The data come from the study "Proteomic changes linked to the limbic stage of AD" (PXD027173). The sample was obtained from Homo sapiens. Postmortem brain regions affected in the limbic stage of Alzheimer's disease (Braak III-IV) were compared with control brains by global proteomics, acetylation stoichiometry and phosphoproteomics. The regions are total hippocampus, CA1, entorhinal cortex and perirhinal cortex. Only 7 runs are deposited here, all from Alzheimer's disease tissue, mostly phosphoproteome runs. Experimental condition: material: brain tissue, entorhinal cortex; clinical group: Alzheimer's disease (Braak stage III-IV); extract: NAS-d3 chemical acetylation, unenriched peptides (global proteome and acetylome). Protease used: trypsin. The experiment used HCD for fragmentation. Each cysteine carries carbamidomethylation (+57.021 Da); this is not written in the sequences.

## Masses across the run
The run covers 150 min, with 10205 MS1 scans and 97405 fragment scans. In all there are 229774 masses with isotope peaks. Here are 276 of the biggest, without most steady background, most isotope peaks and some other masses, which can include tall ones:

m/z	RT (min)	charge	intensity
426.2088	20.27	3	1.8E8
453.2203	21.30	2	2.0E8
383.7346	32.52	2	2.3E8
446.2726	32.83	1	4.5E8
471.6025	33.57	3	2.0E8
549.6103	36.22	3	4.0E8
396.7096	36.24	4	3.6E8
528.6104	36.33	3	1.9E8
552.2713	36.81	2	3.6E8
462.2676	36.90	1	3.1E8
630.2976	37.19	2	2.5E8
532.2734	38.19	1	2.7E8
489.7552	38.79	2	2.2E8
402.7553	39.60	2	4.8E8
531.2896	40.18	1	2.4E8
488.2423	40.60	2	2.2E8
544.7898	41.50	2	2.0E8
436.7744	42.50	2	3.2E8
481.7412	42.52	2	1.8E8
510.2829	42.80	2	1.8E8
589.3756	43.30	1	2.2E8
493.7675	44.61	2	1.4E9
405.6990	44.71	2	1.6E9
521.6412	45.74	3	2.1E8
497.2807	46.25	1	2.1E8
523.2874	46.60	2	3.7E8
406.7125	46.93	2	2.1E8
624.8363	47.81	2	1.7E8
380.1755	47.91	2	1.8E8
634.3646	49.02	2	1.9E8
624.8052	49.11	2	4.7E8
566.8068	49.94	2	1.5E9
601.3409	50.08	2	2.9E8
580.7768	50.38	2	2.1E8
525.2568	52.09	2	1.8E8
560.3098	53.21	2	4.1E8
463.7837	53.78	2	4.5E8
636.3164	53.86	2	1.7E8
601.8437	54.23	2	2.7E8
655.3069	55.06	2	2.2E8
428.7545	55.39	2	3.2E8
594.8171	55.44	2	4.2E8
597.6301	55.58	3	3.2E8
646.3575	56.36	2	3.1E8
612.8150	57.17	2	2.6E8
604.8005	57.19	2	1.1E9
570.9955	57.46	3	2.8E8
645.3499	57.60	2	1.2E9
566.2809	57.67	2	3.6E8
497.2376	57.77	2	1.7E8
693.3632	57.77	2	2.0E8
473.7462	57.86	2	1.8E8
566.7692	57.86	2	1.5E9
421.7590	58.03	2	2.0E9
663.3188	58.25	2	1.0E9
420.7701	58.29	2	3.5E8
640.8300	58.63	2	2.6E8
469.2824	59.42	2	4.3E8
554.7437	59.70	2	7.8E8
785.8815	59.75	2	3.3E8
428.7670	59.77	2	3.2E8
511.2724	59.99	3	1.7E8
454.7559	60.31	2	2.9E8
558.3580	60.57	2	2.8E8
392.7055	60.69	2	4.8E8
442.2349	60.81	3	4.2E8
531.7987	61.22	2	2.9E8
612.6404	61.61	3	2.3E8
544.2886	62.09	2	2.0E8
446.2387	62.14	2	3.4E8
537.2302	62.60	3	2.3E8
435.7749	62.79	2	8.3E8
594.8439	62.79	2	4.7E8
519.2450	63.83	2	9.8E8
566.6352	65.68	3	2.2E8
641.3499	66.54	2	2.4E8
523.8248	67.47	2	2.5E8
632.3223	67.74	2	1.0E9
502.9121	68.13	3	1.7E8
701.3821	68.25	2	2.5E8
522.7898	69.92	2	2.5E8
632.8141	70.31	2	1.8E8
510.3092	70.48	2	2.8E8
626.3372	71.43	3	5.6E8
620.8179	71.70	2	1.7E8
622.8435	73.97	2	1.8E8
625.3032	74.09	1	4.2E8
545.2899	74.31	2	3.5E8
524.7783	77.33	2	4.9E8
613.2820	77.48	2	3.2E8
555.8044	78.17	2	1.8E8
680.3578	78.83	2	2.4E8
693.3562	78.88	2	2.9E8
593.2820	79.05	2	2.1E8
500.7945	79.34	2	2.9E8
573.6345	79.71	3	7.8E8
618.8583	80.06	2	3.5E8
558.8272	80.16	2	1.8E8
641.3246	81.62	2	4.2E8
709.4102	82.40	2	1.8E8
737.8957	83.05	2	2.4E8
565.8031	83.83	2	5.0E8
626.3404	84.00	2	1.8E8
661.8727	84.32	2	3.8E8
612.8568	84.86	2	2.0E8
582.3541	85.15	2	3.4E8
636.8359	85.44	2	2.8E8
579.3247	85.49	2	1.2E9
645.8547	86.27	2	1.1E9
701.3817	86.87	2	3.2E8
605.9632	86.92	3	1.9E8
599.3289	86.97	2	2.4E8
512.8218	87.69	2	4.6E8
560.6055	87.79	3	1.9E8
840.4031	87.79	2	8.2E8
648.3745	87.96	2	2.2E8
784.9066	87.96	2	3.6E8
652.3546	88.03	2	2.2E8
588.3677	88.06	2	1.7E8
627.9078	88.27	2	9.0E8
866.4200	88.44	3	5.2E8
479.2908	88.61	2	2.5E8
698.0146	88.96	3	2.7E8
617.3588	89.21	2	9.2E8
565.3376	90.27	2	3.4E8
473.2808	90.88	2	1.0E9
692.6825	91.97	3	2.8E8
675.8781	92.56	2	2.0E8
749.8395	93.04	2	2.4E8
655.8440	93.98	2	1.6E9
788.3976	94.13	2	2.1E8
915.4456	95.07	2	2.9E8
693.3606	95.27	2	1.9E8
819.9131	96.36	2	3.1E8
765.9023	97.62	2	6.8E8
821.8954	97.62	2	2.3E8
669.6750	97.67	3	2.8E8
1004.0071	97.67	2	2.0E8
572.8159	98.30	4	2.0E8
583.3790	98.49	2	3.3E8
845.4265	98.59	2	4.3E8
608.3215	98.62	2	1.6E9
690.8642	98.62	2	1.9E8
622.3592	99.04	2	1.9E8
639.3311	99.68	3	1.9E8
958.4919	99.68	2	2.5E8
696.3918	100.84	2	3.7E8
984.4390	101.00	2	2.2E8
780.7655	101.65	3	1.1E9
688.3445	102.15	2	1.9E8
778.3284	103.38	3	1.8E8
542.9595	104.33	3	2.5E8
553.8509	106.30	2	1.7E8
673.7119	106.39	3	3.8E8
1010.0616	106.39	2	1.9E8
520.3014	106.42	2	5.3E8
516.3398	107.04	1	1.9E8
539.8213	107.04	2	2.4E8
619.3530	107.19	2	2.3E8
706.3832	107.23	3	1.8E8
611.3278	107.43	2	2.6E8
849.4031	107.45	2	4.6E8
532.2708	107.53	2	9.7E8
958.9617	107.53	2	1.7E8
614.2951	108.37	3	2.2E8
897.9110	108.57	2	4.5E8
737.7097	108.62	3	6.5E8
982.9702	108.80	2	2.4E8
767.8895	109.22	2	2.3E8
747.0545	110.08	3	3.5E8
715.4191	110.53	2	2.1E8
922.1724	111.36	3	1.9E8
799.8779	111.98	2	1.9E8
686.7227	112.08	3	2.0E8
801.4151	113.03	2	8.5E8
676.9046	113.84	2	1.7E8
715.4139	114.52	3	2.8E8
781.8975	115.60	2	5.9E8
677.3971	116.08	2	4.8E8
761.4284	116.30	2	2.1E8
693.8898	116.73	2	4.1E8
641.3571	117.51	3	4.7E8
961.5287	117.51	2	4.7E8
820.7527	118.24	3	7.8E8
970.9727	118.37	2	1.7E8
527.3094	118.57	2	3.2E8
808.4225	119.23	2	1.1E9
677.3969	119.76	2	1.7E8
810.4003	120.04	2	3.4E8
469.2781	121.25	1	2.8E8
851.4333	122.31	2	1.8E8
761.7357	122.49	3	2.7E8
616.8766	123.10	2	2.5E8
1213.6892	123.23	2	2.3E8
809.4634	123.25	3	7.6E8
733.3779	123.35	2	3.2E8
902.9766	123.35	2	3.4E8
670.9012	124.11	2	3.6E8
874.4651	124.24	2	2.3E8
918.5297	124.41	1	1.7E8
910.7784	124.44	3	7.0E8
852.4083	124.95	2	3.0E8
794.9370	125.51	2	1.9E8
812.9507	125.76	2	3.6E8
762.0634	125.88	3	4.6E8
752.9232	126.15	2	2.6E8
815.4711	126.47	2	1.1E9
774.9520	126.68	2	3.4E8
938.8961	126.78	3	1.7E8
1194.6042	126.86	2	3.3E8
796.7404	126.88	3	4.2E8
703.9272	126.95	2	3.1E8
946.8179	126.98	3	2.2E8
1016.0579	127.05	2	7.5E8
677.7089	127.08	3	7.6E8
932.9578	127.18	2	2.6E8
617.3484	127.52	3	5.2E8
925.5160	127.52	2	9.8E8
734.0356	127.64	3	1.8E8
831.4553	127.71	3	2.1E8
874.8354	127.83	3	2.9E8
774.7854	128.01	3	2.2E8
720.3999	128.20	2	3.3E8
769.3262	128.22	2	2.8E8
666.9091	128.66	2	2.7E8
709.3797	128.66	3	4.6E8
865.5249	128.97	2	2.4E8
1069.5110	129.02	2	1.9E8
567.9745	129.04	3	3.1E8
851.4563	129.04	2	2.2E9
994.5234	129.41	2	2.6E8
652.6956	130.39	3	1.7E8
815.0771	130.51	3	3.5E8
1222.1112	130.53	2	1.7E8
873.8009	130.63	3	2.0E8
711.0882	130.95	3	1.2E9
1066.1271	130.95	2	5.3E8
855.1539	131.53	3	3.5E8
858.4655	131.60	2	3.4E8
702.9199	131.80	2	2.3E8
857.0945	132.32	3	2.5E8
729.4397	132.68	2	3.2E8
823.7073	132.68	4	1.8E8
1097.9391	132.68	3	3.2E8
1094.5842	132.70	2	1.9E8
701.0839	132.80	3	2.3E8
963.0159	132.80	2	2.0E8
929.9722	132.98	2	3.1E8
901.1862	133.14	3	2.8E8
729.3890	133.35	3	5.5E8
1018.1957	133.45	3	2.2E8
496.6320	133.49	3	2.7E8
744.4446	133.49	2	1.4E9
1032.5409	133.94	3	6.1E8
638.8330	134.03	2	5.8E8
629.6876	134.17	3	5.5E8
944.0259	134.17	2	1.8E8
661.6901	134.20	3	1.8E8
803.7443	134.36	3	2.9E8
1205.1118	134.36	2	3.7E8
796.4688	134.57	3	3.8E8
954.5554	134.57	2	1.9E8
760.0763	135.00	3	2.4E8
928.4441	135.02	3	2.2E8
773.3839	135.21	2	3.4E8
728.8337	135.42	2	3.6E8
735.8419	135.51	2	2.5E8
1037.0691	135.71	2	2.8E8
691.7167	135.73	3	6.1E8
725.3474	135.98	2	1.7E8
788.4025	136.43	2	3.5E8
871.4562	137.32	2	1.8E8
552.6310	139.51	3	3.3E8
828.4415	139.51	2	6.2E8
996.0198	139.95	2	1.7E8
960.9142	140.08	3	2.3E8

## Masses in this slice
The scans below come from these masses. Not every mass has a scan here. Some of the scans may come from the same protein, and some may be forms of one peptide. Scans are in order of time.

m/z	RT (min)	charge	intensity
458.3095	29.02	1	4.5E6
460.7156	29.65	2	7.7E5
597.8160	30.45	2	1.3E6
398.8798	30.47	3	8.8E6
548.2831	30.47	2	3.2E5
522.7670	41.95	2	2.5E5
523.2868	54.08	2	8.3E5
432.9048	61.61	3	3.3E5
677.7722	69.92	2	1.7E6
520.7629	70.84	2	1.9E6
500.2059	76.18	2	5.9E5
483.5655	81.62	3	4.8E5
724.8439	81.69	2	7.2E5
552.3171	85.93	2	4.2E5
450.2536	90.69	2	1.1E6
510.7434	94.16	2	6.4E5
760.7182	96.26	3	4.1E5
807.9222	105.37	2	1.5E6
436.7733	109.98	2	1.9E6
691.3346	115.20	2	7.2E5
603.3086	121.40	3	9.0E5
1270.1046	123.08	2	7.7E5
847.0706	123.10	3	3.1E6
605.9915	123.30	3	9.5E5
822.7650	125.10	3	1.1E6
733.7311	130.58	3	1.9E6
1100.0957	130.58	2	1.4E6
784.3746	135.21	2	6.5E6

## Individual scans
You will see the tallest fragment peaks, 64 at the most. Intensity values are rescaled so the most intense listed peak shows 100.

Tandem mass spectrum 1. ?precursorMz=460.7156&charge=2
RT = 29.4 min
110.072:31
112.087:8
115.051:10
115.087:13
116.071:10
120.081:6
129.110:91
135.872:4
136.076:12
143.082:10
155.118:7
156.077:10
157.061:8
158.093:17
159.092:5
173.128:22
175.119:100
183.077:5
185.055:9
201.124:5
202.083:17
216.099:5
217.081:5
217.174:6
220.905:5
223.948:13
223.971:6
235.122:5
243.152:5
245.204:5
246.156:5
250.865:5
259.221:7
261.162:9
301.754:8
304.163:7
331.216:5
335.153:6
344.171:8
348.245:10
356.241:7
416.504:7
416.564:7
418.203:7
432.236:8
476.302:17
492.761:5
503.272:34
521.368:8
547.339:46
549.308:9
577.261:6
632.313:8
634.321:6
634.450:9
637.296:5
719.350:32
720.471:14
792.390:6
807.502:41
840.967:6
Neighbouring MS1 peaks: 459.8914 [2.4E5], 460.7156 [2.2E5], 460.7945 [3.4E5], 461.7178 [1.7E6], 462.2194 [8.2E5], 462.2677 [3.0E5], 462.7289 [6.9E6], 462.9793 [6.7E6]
Proposed sequence: SNSEAAWR - high
Protein: Contactin-associated protein-like 5 (CNTNAP5, Q8WYK1)
Fragment annotation: 112.087: immonium R-NH3 | 158.093: y1-NH3 | 159.092: immonium W | 175.119: y1 | 185.055: b2-NH3 | 202.083: b2 | 344.171: y2-NH3 | 432.236: y3 | 503.272: y4 | 632.313: y5 | 719.350: y6

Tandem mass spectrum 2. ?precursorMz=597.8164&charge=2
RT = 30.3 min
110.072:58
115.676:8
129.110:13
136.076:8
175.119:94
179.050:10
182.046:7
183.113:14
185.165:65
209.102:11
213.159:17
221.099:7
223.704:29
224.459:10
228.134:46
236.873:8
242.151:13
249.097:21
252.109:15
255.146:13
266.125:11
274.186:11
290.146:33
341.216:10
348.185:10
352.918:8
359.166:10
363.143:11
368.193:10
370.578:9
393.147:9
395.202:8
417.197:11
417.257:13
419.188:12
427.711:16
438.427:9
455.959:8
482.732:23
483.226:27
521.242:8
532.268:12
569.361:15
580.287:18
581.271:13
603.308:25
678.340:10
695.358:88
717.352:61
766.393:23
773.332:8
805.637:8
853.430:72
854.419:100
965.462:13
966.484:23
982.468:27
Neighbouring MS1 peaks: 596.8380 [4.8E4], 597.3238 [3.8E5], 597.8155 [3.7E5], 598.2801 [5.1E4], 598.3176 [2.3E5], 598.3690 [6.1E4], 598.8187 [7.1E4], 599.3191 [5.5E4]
Proposed sequence: VIQHNALEDR - very high
Protein: Dynamin-like GTPase OPA1, mitochondrial (OPA1, O60313)
Fragment annotation: 110.072: immonium H | 175.119: y1 | 185.165: a2 | 213.159: b2 | 242.151: int. IQ | 252.109: int. HN | 266.125: int. QH | 290.146: y2 | 341.216: b3 | 419.188: y3 | 427.711: y7^2 | 482.732: y8-H2O^2 | 483.226: y8-NH3^2 | 532.268: y4 | 603.308: y5 | 717.352: y6 | 854.419: y7 | 982.468: y8

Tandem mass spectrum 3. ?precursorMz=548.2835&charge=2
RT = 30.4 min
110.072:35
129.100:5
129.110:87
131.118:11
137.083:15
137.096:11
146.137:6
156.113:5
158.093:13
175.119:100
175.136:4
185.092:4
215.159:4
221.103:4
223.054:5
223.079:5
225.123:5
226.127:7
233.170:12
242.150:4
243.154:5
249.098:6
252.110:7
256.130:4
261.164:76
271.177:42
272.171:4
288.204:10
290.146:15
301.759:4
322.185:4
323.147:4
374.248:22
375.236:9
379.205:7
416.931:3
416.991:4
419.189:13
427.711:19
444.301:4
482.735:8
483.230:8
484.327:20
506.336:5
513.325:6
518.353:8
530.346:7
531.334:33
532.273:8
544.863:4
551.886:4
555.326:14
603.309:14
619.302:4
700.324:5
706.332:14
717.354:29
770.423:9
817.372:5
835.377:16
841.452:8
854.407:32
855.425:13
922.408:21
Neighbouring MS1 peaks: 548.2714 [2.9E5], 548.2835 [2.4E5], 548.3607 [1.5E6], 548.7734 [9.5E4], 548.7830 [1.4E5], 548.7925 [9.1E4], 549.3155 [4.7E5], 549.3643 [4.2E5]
Against scan 2, the neutral mass is about 99.07 Da lighter. The two peak together, so the shorter may have broken off the longer in the ion source. Recurring here: that scan's y1, y2, y3, y4, y5, y6, y7 and y7^2. Shifted by that mass: that scan's b3 to 242.150 (b2 here).
Proposed sequence: IQHNALEDR - very high
Protein: Dynamin-like GTPase OPA1, mitochondrial (OPA1, O60313)
Fragment annotation: 110.072: immonium H | 158.093: y1-NH3 | 175.119: y1 | 225.123: b2-NH3 | 242.150: b2 | 290.146: y2 | 323.147: int. HNA | 379.205: b3 | 419.189: y3 | 427.711: y7^2 | 482.735: y8-H2O^2 | 483.230: y8-NH3^2 | 532.273: y4 | 603.309: y5 | 700.324: y6-NH3 | 717.354: y6 | 854.407: y7

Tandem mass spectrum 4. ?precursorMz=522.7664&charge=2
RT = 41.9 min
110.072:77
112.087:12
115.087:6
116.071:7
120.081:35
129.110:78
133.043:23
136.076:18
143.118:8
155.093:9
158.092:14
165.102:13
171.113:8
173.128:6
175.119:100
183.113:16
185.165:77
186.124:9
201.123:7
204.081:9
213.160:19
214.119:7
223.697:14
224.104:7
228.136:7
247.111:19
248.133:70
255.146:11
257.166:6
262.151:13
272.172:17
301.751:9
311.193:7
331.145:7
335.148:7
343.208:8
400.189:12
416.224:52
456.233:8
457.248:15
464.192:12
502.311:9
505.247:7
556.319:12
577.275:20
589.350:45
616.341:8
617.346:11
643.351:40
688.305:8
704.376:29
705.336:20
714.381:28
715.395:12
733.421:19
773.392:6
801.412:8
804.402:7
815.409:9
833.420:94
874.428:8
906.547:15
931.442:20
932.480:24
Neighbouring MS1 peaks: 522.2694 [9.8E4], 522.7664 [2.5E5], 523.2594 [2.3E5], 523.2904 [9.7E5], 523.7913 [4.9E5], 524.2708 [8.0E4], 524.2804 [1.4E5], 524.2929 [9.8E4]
Proposed sequence: LGCASVNAPR - very high
Protein: Rab GTPase-activating protein 1 (RABGAP1, Q9Y3P9)
Fragment annotation: 112.087: immonium R-NH3 | 133.043: immonium C(cam) | 143.118: a2 | 158.092: y1-NH3 | 171.113: b2 | 175.119: y1 | 255.146: y2-NH3 | 272.172: y2 | 331.145: b3 | 343.208: y3 | 457.248: y4 | 556.319: y5 | 643.351: y6 | 714.381: y7 | 874.428: y8 | 931.442: y9

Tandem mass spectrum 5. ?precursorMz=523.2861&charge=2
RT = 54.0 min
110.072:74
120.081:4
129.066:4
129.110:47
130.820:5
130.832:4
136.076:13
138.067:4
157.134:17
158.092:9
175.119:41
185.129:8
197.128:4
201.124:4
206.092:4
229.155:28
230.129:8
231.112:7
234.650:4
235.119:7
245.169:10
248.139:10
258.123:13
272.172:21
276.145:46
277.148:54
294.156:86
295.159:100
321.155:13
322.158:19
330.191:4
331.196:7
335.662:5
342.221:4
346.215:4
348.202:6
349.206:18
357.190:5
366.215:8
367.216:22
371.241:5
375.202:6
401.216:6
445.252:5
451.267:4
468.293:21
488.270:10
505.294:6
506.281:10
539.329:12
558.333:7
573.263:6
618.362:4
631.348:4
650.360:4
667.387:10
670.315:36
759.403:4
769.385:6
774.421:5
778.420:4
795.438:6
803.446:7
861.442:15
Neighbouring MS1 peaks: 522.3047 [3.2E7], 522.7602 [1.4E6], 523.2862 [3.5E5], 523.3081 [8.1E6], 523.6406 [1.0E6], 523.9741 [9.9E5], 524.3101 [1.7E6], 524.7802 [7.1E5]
Proposed sequence: ALSSELAQAR - moderate
Protein: Radixin (RDX, P35241), if the peptide is right
Fragment annotation: 157.134: a2 | 158.092: y1-NH3 | 175.119: y1 | 185.129: b2 | 357.190: y3-NH3 | 445.252: y4 | 558.333: y5 | 861.442: y8

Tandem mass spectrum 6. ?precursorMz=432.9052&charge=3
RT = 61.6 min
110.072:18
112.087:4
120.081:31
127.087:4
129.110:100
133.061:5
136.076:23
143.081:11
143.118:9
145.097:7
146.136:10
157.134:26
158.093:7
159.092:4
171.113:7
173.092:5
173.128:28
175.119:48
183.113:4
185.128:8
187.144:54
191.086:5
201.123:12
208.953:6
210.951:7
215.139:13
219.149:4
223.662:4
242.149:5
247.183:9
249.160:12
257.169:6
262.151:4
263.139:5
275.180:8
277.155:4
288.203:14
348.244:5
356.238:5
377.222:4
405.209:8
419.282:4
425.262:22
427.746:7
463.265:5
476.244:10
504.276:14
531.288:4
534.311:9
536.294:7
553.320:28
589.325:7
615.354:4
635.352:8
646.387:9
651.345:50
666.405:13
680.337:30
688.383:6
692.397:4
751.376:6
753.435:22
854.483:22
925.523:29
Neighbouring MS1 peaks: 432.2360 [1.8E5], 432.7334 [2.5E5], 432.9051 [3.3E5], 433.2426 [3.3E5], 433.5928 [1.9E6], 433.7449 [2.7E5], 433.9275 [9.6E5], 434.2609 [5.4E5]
Proposed sequence: IAFQYGITDLR - low
Protein: Myosin-binding protein C, slow-type (MYBPC1, Q00872) (or a close relative), if the peptide is right
Fragment annotation: 112.087: immonium R-NH3 | 120.081: immonium F | 136.076: immonium Y | 157.134: a2 | 158.093: y1-NH3 | 175.119: y1 | 185.128: b2 | 288.203: y2 | 504.276: y4 | 680.337: b6

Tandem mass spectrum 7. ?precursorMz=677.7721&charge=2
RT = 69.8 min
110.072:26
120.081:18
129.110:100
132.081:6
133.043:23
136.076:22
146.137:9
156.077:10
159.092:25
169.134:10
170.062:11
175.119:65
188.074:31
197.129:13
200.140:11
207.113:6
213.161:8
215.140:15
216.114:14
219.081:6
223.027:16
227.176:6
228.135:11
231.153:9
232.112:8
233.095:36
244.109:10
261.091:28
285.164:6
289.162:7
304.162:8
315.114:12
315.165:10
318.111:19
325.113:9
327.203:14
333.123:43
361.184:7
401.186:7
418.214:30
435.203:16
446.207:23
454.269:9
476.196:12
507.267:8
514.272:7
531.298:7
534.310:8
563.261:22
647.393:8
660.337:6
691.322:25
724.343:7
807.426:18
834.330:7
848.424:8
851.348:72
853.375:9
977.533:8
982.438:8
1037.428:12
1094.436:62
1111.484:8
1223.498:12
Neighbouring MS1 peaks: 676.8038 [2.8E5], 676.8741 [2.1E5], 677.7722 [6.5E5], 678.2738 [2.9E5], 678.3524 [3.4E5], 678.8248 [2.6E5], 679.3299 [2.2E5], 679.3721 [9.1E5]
Proposed sequence: MEGWCQQMER - very high
Protein: Disks large-associated protein 1 (DLGAP1, O14490)
Fragment annotation: 133.043: immonium C(cam) | 159.092: immonium W | 175.119: y1 | 233.095: a2 | 261.091: b2 | 304.162: y2 | 318.111: b3 | 435.203: y3 | 563.261: y4 | 691.322: y5 | 834.330: y6-NH3 | 851.348: y6 | 1037.428: y7 | 1223.498: y9

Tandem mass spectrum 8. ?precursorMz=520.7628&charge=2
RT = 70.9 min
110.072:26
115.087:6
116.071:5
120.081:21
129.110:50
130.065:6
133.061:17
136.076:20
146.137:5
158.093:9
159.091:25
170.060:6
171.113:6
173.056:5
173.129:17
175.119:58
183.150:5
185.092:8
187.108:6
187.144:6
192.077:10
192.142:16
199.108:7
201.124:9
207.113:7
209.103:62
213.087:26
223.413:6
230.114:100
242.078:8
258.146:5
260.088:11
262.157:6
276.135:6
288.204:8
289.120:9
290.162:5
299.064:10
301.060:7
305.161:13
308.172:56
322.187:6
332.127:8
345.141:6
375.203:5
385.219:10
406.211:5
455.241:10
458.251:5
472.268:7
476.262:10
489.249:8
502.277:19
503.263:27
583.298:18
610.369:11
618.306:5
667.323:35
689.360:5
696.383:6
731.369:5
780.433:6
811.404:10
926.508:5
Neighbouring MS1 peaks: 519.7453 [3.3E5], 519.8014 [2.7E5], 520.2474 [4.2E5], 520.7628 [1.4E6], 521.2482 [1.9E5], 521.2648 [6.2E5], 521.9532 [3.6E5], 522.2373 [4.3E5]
Proposed sequence: AHVFQIDPN - very high
Protein: Homer protein homolog 1 (HOMER1, Q86YM7) (or a close relative)
Fragment annotation: 110.072: immonium H | 120.081: immonium F | 133.061: y1 | 209.103: b2 | 213.087: y2-NH3 | 230.114: y2 | 290.162: b3-H2O | 308.172: b3 | 345.141: y3 | 375.203: int. VFQ | 406.211: b7^2 | 455.241: b4 | 583.298: b5 | 696.383: b6 | 811.404: b7

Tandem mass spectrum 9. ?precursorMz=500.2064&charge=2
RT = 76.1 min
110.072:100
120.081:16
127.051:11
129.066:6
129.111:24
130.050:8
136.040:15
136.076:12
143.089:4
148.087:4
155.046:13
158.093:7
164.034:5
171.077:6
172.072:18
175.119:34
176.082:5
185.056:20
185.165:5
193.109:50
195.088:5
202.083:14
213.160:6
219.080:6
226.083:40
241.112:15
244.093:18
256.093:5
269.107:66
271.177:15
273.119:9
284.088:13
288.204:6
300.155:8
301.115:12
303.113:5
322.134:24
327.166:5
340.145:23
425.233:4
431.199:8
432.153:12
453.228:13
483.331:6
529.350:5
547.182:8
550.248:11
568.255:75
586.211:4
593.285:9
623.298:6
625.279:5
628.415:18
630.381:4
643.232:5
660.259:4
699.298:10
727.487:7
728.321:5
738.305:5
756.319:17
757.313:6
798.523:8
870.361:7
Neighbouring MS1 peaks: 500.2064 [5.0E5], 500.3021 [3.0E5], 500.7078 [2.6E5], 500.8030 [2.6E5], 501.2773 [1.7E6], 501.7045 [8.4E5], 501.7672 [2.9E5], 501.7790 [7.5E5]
Proposed sequence: ENGIT(ph)EEK - low
Protein: A-kinase anchor protein 5 (AKAP5, P24588), if the peptide is right
Fragment annotation: 226.083: b2-H2O | 244.093: b2 | 273.119: a3 | 284.088: b3-NH3 | 301.115: b3 | 586.211: y4 | 699.298: y5 | 738.305: y6-H2O | 756.319: y6 | 870.361: y7

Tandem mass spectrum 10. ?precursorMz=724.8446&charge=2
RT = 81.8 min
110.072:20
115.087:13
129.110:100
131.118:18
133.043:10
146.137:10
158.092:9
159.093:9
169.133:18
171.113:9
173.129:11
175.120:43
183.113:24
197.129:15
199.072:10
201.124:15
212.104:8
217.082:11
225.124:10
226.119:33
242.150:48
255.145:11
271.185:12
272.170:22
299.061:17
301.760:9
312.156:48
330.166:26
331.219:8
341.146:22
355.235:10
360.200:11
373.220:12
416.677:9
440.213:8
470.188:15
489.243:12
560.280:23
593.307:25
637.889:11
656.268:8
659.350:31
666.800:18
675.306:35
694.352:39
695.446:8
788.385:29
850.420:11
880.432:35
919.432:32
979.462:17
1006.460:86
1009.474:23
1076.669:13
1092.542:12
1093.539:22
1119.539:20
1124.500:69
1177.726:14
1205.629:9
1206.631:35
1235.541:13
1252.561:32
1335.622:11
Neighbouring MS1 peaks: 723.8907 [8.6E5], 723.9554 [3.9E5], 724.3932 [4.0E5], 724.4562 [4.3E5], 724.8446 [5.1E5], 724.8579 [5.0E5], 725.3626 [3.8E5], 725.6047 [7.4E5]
Proposed sequence: VPQDEWTGYTPR - very high
Protein: Disks large-associated protein 1 (DLGAP1, O14490)
Fragment annotation: 158.092: y1-NH3 | 159.093: immonium W | 169.133: a2 | 175.120: y1 | 197.129: b2 | 255.145: y2-NH3 | 272.170: y2 | 341.146: int. PQD | 373.220: y3 | 440.213: b4 | 470.188: int. PQDE | 593.307: y5 | 656.268: int. PQDEW | 666.800: y11-NH3^2 | 675.306: y11^2 | 694.352: y6 | 880.432: y7 | 1009.474: y8 | 1124.500: y9 | 1235.541: y10-NH3 | 1252.561: y10

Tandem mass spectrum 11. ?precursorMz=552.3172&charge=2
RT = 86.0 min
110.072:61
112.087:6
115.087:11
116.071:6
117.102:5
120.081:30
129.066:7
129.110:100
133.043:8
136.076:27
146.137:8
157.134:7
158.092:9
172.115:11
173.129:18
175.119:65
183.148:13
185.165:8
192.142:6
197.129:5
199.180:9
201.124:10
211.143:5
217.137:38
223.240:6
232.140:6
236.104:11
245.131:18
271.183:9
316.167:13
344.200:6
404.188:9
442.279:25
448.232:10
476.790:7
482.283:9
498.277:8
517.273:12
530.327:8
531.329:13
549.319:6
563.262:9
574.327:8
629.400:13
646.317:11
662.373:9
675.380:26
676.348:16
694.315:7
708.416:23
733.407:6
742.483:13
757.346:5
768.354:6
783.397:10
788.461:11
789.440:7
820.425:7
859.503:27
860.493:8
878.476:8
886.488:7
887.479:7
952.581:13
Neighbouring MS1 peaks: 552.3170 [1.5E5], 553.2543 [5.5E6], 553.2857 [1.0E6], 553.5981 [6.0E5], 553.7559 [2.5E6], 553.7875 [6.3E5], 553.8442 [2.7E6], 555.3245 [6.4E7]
Proposed sequence: MLAITANTLR - high
Protein: Dynamin-like GTPase OPA1, mitochondrial (OPA1, O60313)
Fragment annotation: 112.087: immonium R-NH3 | 158.092: y1-NH3 | 175.119: y1 | 217.137: a2 | 245.131: b2 | 316.167: b3 | 574.327: y5 | 675.380: y6 | 788.461: y7 | 859.503: y8

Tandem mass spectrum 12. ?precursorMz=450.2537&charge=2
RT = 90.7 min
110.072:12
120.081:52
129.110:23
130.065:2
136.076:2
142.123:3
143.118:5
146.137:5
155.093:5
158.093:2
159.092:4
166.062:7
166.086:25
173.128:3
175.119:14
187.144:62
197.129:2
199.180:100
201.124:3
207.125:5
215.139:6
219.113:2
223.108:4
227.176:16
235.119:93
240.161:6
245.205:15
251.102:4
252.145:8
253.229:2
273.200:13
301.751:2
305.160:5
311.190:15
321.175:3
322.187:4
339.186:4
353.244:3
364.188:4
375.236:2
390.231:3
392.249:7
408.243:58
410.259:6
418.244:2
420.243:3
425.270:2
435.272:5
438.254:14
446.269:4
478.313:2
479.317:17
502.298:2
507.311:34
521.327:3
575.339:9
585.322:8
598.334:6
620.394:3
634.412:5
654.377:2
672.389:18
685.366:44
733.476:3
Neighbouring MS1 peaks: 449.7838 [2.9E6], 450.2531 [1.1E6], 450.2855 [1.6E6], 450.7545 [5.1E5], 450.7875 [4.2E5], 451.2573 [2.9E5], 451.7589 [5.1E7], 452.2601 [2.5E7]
Proposed sequence: TLSYLFR - high
Protein: NADH dehydrogenase [ubiquinone] iron-sulfur protein 8, mitochondrial (NDUFS8, O00217)
Fragment annotation: 120.081: immonium F | 136.076: immonium Y | 158.093: y1-NH3 | 175.119: y1 | 187.144: a2 | 197.129: b2-H2O | 215.139: b2 | 305.160: y2-NH3 | 322.187: y2 | 364.188: int. LSY | 418.244: y3-NH3 | 435.272: y3 | 598.334: y4 | 685.366: y5

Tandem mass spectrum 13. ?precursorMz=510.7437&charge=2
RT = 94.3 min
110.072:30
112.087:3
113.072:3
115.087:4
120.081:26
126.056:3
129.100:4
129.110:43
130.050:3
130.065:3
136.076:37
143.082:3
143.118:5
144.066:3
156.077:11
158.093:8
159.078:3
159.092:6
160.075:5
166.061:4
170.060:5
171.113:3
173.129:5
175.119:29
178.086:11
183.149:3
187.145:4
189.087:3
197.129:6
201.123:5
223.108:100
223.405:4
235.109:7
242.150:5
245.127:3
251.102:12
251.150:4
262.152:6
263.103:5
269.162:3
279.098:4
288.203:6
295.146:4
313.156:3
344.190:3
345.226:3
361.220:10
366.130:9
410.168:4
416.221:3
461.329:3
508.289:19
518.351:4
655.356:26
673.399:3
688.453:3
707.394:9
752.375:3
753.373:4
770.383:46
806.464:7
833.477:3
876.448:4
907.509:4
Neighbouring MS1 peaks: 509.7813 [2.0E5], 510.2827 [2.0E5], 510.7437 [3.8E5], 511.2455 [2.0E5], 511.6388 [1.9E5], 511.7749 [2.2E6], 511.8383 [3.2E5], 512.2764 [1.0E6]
Proposed sequence: SYDFFVSR - very high
Protein: Protein EFR3 homolog B (EFR3B, Q9Y2G0)
Fragment annotation: 112.087: immonium R-NH3 | 120.081: immonium F | 136.076: immonium Y | 158.093: y1-NH3 | 175.119: y1 | 223.108: a2 | 235.109: int. DF-CO | 245.127: y2-NH3 | 251.102: b2 | 262.152: y2 | 263.103: int. DF | 279.098: int. YD | 295.146: int. FF | 344.190: y3-NH3 | 361.220: y3 | 366.130: b3 | 410.168: int. DFF | 508.289: y4 | 655.356: y5 | 752.375: y6-H2O | 770.383: y6

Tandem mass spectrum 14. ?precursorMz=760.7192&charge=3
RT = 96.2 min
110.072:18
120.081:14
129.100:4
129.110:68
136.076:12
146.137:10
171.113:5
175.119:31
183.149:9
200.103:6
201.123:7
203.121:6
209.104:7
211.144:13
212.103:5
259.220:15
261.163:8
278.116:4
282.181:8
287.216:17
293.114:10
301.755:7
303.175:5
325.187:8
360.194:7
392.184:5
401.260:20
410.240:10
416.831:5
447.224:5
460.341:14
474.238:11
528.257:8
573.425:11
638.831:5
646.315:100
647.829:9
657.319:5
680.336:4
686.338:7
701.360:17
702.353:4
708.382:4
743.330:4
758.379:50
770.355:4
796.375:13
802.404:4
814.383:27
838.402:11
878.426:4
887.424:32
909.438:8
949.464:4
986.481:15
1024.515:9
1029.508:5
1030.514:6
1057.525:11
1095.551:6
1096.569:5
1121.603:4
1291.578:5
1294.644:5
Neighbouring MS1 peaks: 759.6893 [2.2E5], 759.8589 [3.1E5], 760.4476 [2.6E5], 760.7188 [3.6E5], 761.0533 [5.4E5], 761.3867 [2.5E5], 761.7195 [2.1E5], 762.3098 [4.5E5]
Proposed sequence: HATAFQGTPLAQAVEGPSENVR - very high
Protein: Cytochrome b-c1 complex subunit 1, mitochondrial (UQCRC1, P31930)
Fragment annotation: 110.072: immonium H | 120.081: immonium F | 175.119: y1 | 209.104: b2 | 282.181: int. PLA | 410.240: int. PLAQ | 447.224: b9-H2O^2 | 528.257: b5 | 638.831: b13-H2O^2 | 647.829: b13^2 | 701.360: y6 | 758.379: y7 | 796.375: b8-H2O | 814.383: b8 | 887.424: y8 | 986.481: y9 | 1024.515: b10 | 1057.525: y10 | 1095.551: b11 | 1294.644: b13

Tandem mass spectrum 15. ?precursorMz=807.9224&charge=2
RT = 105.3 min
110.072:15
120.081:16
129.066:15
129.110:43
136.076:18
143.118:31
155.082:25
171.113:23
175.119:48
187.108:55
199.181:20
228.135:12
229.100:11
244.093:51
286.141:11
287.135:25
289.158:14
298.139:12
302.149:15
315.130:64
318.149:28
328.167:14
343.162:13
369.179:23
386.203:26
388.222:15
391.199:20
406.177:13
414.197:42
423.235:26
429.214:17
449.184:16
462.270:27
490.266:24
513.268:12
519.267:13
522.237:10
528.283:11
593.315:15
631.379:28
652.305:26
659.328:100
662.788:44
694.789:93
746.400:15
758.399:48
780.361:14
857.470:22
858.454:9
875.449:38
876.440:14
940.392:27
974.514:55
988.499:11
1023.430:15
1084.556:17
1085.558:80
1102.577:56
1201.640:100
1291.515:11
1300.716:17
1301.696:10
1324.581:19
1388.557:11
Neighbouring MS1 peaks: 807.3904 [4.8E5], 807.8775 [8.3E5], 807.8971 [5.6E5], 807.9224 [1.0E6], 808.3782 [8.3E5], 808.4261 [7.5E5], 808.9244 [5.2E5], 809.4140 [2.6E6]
Proposed sequence: GADAVVQVEDTELIR - very high
Protein: Gephyrin (GPHN, Q9NQX3)
Fragment annotation: 129.066: b2 | 175.119: y1 | 244.093: b3 | 286.141: int. DAV | 287.135: a4 | 315.130: b4 | 386.203: a5 | 414.197: b5 | 513.268: b6 | 631.379: y5 | 746.400: y6 | 875.449: y7 | 974.514: y8 | 1084.556: y9-H2O | 1085.558: y9-NH3 | 1102.577: y9 | 1201.640: y10 | 1300.716: y11

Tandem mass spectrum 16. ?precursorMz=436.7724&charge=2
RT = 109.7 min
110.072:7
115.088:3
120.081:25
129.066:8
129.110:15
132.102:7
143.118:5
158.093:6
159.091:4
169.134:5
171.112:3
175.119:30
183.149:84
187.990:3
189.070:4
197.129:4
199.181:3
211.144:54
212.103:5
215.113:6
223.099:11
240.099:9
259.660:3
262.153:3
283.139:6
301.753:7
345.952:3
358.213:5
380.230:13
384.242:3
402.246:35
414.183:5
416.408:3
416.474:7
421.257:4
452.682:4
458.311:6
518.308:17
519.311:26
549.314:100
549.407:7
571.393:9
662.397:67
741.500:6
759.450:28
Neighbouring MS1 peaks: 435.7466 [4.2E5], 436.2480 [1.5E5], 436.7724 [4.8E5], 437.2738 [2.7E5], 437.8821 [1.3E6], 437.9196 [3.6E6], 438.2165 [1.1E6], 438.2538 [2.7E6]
Proposed sequence: LPLFGLGR - high
Protein: Small ribosomal subunit protein mS34 (MRPS34, P82930)
Fragment annotation: 120.081: immonium F | 143.118: int. GL-CO | 158.093: y1-NH3 | 171.112: int. GL | 175.119: y1 | 183.149: a2 | 211.144: b2 | 215.113: y2-NH3 | 358.213: int. PLF | 380.230: y7^2 | 402.246: y4 | 549.314: y5 | 662.397: y6 | 759.450: y7

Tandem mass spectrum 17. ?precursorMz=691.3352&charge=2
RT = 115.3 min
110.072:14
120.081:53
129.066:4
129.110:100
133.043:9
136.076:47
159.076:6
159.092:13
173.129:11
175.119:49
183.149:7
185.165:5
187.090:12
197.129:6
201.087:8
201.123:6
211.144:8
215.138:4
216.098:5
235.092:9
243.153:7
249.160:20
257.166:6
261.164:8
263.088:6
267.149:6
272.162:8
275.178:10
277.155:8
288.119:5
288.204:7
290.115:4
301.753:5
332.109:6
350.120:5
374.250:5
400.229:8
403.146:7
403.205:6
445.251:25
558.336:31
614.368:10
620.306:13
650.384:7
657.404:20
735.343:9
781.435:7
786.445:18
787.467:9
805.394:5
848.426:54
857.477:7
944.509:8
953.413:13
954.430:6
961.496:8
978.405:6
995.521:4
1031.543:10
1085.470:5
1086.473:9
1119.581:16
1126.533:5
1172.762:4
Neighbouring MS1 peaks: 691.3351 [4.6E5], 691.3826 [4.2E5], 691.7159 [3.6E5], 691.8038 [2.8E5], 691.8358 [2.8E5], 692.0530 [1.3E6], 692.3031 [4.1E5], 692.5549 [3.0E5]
Proposed sequence: MMSALPSNFLDR - moderate
Protein: Protein EFR3 homolog B (EFR3B, Q9Y2G0), if the peptide is right
Fragment annotation: 120.081: immonium F | 175.119: y1 | 235.092: a2 | 263.088: b2 | 272.162: int. SAL | 290.115: int. MSA | 332.109: b3-H2O | 350.120: b3 | 403.146: b4-H2O | 848.426: y7 | 1119.581: y10

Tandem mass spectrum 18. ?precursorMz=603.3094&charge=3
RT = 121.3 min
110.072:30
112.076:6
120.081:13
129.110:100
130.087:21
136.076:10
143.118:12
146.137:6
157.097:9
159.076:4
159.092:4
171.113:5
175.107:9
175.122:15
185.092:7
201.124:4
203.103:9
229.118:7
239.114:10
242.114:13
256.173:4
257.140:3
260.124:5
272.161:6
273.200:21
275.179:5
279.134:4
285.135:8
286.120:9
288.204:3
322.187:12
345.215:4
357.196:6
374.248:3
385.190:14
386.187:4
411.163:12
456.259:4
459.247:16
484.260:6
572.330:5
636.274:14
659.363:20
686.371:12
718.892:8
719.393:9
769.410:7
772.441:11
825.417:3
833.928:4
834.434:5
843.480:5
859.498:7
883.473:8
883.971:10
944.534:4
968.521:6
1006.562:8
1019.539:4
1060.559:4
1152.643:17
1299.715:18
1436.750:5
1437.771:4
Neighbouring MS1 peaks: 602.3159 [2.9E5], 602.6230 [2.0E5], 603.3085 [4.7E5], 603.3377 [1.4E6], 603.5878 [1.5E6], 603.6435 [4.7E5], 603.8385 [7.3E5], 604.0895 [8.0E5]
Proposed sequence: HTGDPQLDTAIGQWLR - very high
Protein: Glucose 1,6-bisphosphate synthase (PGM2L1, Q6PCE3)
Fragment annotation: 110.072: immonium H | 159.092: immonium W | 175.122: y1 | 239.114: b2 | 288.204: y2 | 411.163: b4 | 636.274: b6 | 659.363: y5 | 772.441: y6 | 843.480: y7 | 944.534: y8

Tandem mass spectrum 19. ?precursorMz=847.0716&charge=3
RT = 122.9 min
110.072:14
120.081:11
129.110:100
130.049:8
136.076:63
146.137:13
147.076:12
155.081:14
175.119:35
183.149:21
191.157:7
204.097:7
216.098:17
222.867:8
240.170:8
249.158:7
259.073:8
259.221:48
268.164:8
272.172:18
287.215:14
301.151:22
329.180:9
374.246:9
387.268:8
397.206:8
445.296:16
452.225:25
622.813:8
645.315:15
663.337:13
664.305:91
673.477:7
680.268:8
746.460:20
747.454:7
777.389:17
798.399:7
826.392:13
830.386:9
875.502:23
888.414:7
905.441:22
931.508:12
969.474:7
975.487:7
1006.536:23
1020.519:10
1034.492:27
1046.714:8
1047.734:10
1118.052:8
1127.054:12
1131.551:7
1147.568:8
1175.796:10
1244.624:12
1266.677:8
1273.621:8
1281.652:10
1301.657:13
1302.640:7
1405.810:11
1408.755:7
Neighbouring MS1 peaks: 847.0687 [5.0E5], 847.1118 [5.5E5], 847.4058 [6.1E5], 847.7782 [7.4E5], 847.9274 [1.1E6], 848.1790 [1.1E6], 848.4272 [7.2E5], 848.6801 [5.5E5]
Proposed sequence: IYDQCPAVAGYGPIEQLPDYNR - high
Protein: Cytochrome b-c1 complex subunit 1, mitochondrial (UQCRC1, P31930)
Fragment annotation: 136.076: immonium Y | 175.119: y1 | 249.158: a2 | 268.164: int. PAV | 397.206: int. GPIE | 452.225: y3 | 622.813: y10^2 | 664.305: y5 | 680.268: b5 | 777.389: y6 | 888.414: y7-NH3 | 905.441: y7 | 1034.492: y8 | 1147.568: y9 | 1244.624: y10 | 1301.657: y11

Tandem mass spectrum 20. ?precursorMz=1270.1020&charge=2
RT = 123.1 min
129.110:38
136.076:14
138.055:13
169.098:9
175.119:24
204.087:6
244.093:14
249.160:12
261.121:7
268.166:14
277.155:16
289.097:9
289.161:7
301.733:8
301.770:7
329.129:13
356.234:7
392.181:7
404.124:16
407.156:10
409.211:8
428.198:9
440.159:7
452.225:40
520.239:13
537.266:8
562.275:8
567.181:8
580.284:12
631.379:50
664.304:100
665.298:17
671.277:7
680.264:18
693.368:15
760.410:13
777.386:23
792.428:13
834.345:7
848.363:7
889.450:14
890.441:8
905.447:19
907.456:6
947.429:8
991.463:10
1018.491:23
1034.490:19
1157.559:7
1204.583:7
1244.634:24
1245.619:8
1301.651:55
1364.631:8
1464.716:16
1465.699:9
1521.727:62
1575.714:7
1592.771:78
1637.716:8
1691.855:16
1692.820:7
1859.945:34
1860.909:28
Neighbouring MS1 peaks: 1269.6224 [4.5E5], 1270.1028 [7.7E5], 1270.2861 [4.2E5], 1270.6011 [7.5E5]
The same neutral mass as scan 19, at another charge and at about the same time. Shared peaks include scan 19's y1, y3, y5, y6, y7, y8, y10 and y11.
Proposed sequence: IYDQCPAVAGYGPIEQLPDYNR - very high
Protein: Cytochrome b-c1 complex subunit 1, mitochondrial (UQCRC1, P31930)
Fragment annotation: 136.076: immonium Y | 169.098: int. PA | 175.119: y1 | 244.093: int. DQ | 249.160: a2 | 268.166: int. PAV | 277.155: b2 | 289.097: int. QC | 289.161: y2 | 329.129: int. CPA | 392.181: b3 | 404.124: int. DQC | 407.156: int. YDQ | 428.198: int. CPAV | 452.225: y3 | 520.239: b4 | 664.304: y5 | 680.264: b5 | 777.386: y6 | 848.363: b7 | 905.447: y7 | 947.429: b8 | 1034.490: y8 | 1244.634: y10 | 1301.651: y11 | 1464.716: y12 | 1521.727: y13 | 1592.771: y14 | 1691.855: y15 | 1859.945: y17

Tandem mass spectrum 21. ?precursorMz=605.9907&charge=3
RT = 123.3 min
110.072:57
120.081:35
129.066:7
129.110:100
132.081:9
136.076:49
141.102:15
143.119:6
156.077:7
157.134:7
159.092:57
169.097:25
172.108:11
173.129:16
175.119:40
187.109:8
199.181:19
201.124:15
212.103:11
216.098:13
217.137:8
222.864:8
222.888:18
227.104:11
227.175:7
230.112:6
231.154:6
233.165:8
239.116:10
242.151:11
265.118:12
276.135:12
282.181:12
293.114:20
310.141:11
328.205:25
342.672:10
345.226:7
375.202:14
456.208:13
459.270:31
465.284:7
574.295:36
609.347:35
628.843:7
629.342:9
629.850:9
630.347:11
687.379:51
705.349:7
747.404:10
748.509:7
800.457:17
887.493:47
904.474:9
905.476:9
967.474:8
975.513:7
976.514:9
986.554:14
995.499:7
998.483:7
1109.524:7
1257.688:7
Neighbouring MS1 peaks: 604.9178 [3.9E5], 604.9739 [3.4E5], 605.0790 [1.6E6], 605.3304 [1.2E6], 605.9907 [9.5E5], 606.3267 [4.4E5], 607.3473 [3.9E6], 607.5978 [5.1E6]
Proposed sequence: QFVPETQVSLLDNGLR - very high
Protein: Cytochrome b-c1 complex subunit 1, mitochondrial (UQCRC1, P31930)
Fragment annotation: 120.081: immonium F | 175.119: y1 | 276.135: b2 | 345.226: y3 | 375.202: b3 | 456.208: int. PETQ | 459.270: y4 | 574.295: y5 | 687.379: y6 | 800.457: y7 | 887.493: y8 | 986.554: y9 | 998.483: b9-H2O

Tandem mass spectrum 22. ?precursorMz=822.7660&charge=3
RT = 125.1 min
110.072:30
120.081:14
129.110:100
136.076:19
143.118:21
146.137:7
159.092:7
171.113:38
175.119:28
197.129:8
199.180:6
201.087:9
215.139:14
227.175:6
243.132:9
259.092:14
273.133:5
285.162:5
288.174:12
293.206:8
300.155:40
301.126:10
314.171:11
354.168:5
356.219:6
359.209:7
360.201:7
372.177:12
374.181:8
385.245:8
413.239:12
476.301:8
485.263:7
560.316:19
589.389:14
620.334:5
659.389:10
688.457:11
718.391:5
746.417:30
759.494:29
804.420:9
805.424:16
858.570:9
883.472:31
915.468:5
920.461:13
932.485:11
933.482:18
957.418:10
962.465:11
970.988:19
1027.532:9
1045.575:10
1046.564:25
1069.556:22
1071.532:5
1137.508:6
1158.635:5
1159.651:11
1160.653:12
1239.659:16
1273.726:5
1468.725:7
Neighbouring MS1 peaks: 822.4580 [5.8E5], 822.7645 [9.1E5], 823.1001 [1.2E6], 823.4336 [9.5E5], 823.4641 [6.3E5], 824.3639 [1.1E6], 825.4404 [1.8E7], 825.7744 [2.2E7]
Proposed sequence: VAEILTGSNLNDGLWHSVSINAR - very high
Protein: Contactin-associated protein-like 5 (CNTNAP5, Q8WYK1)
Fragment annotation: 110.072: immonium H | 143.118: a2 | 159.092: immonium W | 171.113: b2 | 175.119: y1 | 197.129: int. LT-H2O | 199.180: int. IL-CO | 201.087: int. AE | 215.139: int. LT | 227.175: int. IL | 243.132: int. EI | 300.155: b3 | 314.171: int. AEI | 356.219: int. EIL | 360.201: y3 | 385.245: a4 | 413.239: b4 | 560.316: y5 | 620.334: y11^2 | 659.389: y6 | 746.417: y7 | 883.472: y8 | 920.461: y17^2 | 962.465: y18-NH3^2 | 970.988: y18^2 | 1027.532: y19^2 | 1069.556: y9 | 1239.659: y11 | 1468.725: y13

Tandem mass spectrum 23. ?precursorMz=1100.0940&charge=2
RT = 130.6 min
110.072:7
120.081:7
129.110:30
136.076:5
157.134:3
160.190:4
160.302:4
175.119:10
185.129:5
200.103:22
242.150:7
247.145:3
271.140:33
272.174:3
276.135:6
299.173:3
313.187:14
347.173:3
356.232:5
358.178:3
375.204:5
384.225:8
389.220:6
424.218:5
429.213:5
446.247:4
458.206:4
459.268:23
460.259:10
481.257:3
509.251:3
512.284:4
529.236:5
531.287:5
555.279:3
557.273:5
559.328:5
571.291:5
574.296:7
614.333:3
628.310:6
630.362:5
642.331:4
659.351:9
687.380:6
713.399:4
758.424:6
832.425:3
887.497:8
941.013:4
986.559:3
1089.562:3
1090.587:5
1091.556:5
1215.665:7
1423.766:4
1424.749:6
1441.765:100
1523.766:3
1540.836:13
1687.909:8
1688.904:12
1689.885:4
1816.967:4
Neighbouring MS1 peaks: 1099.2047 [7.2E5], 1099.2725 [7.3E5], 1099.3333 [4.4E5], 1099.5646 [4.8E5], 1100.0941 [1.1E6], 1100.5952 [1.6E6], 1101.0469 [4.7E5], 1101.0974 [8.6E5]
Compared with scan 21, this peptide measures about 383.22 Da heavier. The peaks in common include scan 21's y1, y4, y5, y6, y8 and y9. Shifted by that mass: that scan's b2 to 659.351 (b6 here), b3 to 758.424 (b7 here).
Proposed sequence: AQALQFVPETQVSLLDNGLR - very high
Protein: Cytochrome b-c1 complex subunit 1, mitochondrial (UQCRC1, P31930)
Fragment annotation: 120.081: immonium F | 157.134: int. AL-CO | 175.119: y1 | 185.129: int. AL | 200.103: b2 | 242.150: int. LQ | 247.145: int. FV | 271.140: b3 | 276.135: int. QF | 313.187: int. QAL | 356.232: a4 | 375.204: int. QFV | 384.225: b4 | 389.220: int. LQF | 459.268: y4 | 460.259: int. ALQF | 512.284: b5 | 555.279: int. PETQV | 557.273: y5-NH3 | 574.296: y5 | 642.331: b6-NH3 | 659.351: b6 | 687.380: y6 | 758.424: b7 | 887.497: y8 | 986.559: y9 | 1215.665: y11 | 1423.766: y13-H2O | 1424.749: y13-NH3 | 1441.765: y13 | 1540.836: y14 | 1687.909: y15 | 1688.904: y15 M+1

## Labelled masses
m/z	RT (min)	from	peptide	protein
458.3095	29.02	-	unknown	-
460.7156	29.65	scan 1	SNSEAAWR	CNTNAP5
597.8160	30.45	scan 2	VIQHNALEDR	OPA1
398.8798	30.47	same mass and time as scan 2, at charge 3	VIQHNALEDR	OPA1
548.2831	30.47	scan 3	IQHNALEDR	OPA1
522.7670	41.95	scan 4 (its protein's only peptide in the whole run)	LGCASVNAPR	RABGAP1 (rests on one peptide)
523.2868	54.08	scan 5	ALSSELAQAR (uncertain)	RDX, if the peptide is right
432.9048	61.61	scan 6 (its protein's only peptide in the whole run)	IAFQYGITDLR (uncertain)	MYBPC1 (or a close relative), if the peptide is right (rests on one peptide)
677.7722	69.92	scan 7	MEGWCQQMER	DLGAP1
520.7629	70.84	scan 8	AHVFQIDPN	HOMER1 (or a close relative)
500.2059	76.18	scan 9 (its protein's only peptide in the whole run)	ENGIT(ph)EEK (only a guess)	AKAP5, if the peptide is right (rests on one peptide)
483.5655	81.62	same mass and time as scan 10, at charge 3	VPQDEWTGYTPR	DLGAP1
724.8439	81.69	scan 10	VPQDEWTGYTPR	DLGAP1
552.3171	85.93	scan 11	MLAITANTLR	OPA1
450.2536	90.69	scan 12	TLSYLFR	NDUFS8
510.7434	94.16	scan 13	SYDFFVSR	EFR3B
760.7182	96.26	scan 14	HATAFQGTPLAQAVEGPSENVR	UQCRC1
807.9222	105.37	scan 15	GADAVVQVEDTELIR	GPHN
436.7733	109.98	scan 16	LPLFGLGR	MRPS34
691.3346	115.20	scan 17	MMSALPSNFLDR (uncertain)	EFR3B, if the peptide is right
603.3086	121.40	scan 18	HTGDPQLDTAIGQWLR	PGM2L1
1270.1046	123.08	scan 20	IYDQCPAVAGYGPIEQLPDYNR	UQCRC1
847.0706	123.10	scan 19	IYDQCPAVAGYGPIEQLPDYNR	UQCRC1
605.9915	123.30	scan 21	QFVPETQVSLLDNGLR	UQCRC1
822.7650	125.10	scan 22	VAEILTGSNLNDGLWHSVSINAR	CNTNAP5
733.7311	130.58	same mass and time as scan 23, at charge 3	AQALQFVPETQVSLLDNGLR	UQCRC1
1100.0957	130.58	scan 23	AQALQFVPETQVSLLDNGLR	UQCRC1
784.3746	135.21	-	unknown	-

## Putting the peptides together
- Scans 1 and 22: 2 peptides of Contactin-associated protein-like 5 (CNTNAP5, Q8WYK1). These scans cover residues 436-458 and 770-777 of its 1306 residues.
- Scans 2, 3 and 11: 3 peptides of Dynamin-like GTPase OPA1, mitochondrial (OPA1, O60313). These scans cover residues 724-733 and 886-895 of its 960 residues.
- Scans 7 and 10: 2 peptides of Disks large-associated protein 1 (DLGAP1, O14490). These scans cover residues 320-331 and 807-816 of its 977 residues.
- Scans 14, 19, 20, 21 and 23: 4 peptides of Cytochrome b-c1 complex subunit 1, mitochondrial (UQCRC1, P31930). These scans cover residues 39-58, 188-209 and 449-470 of its 480 residues.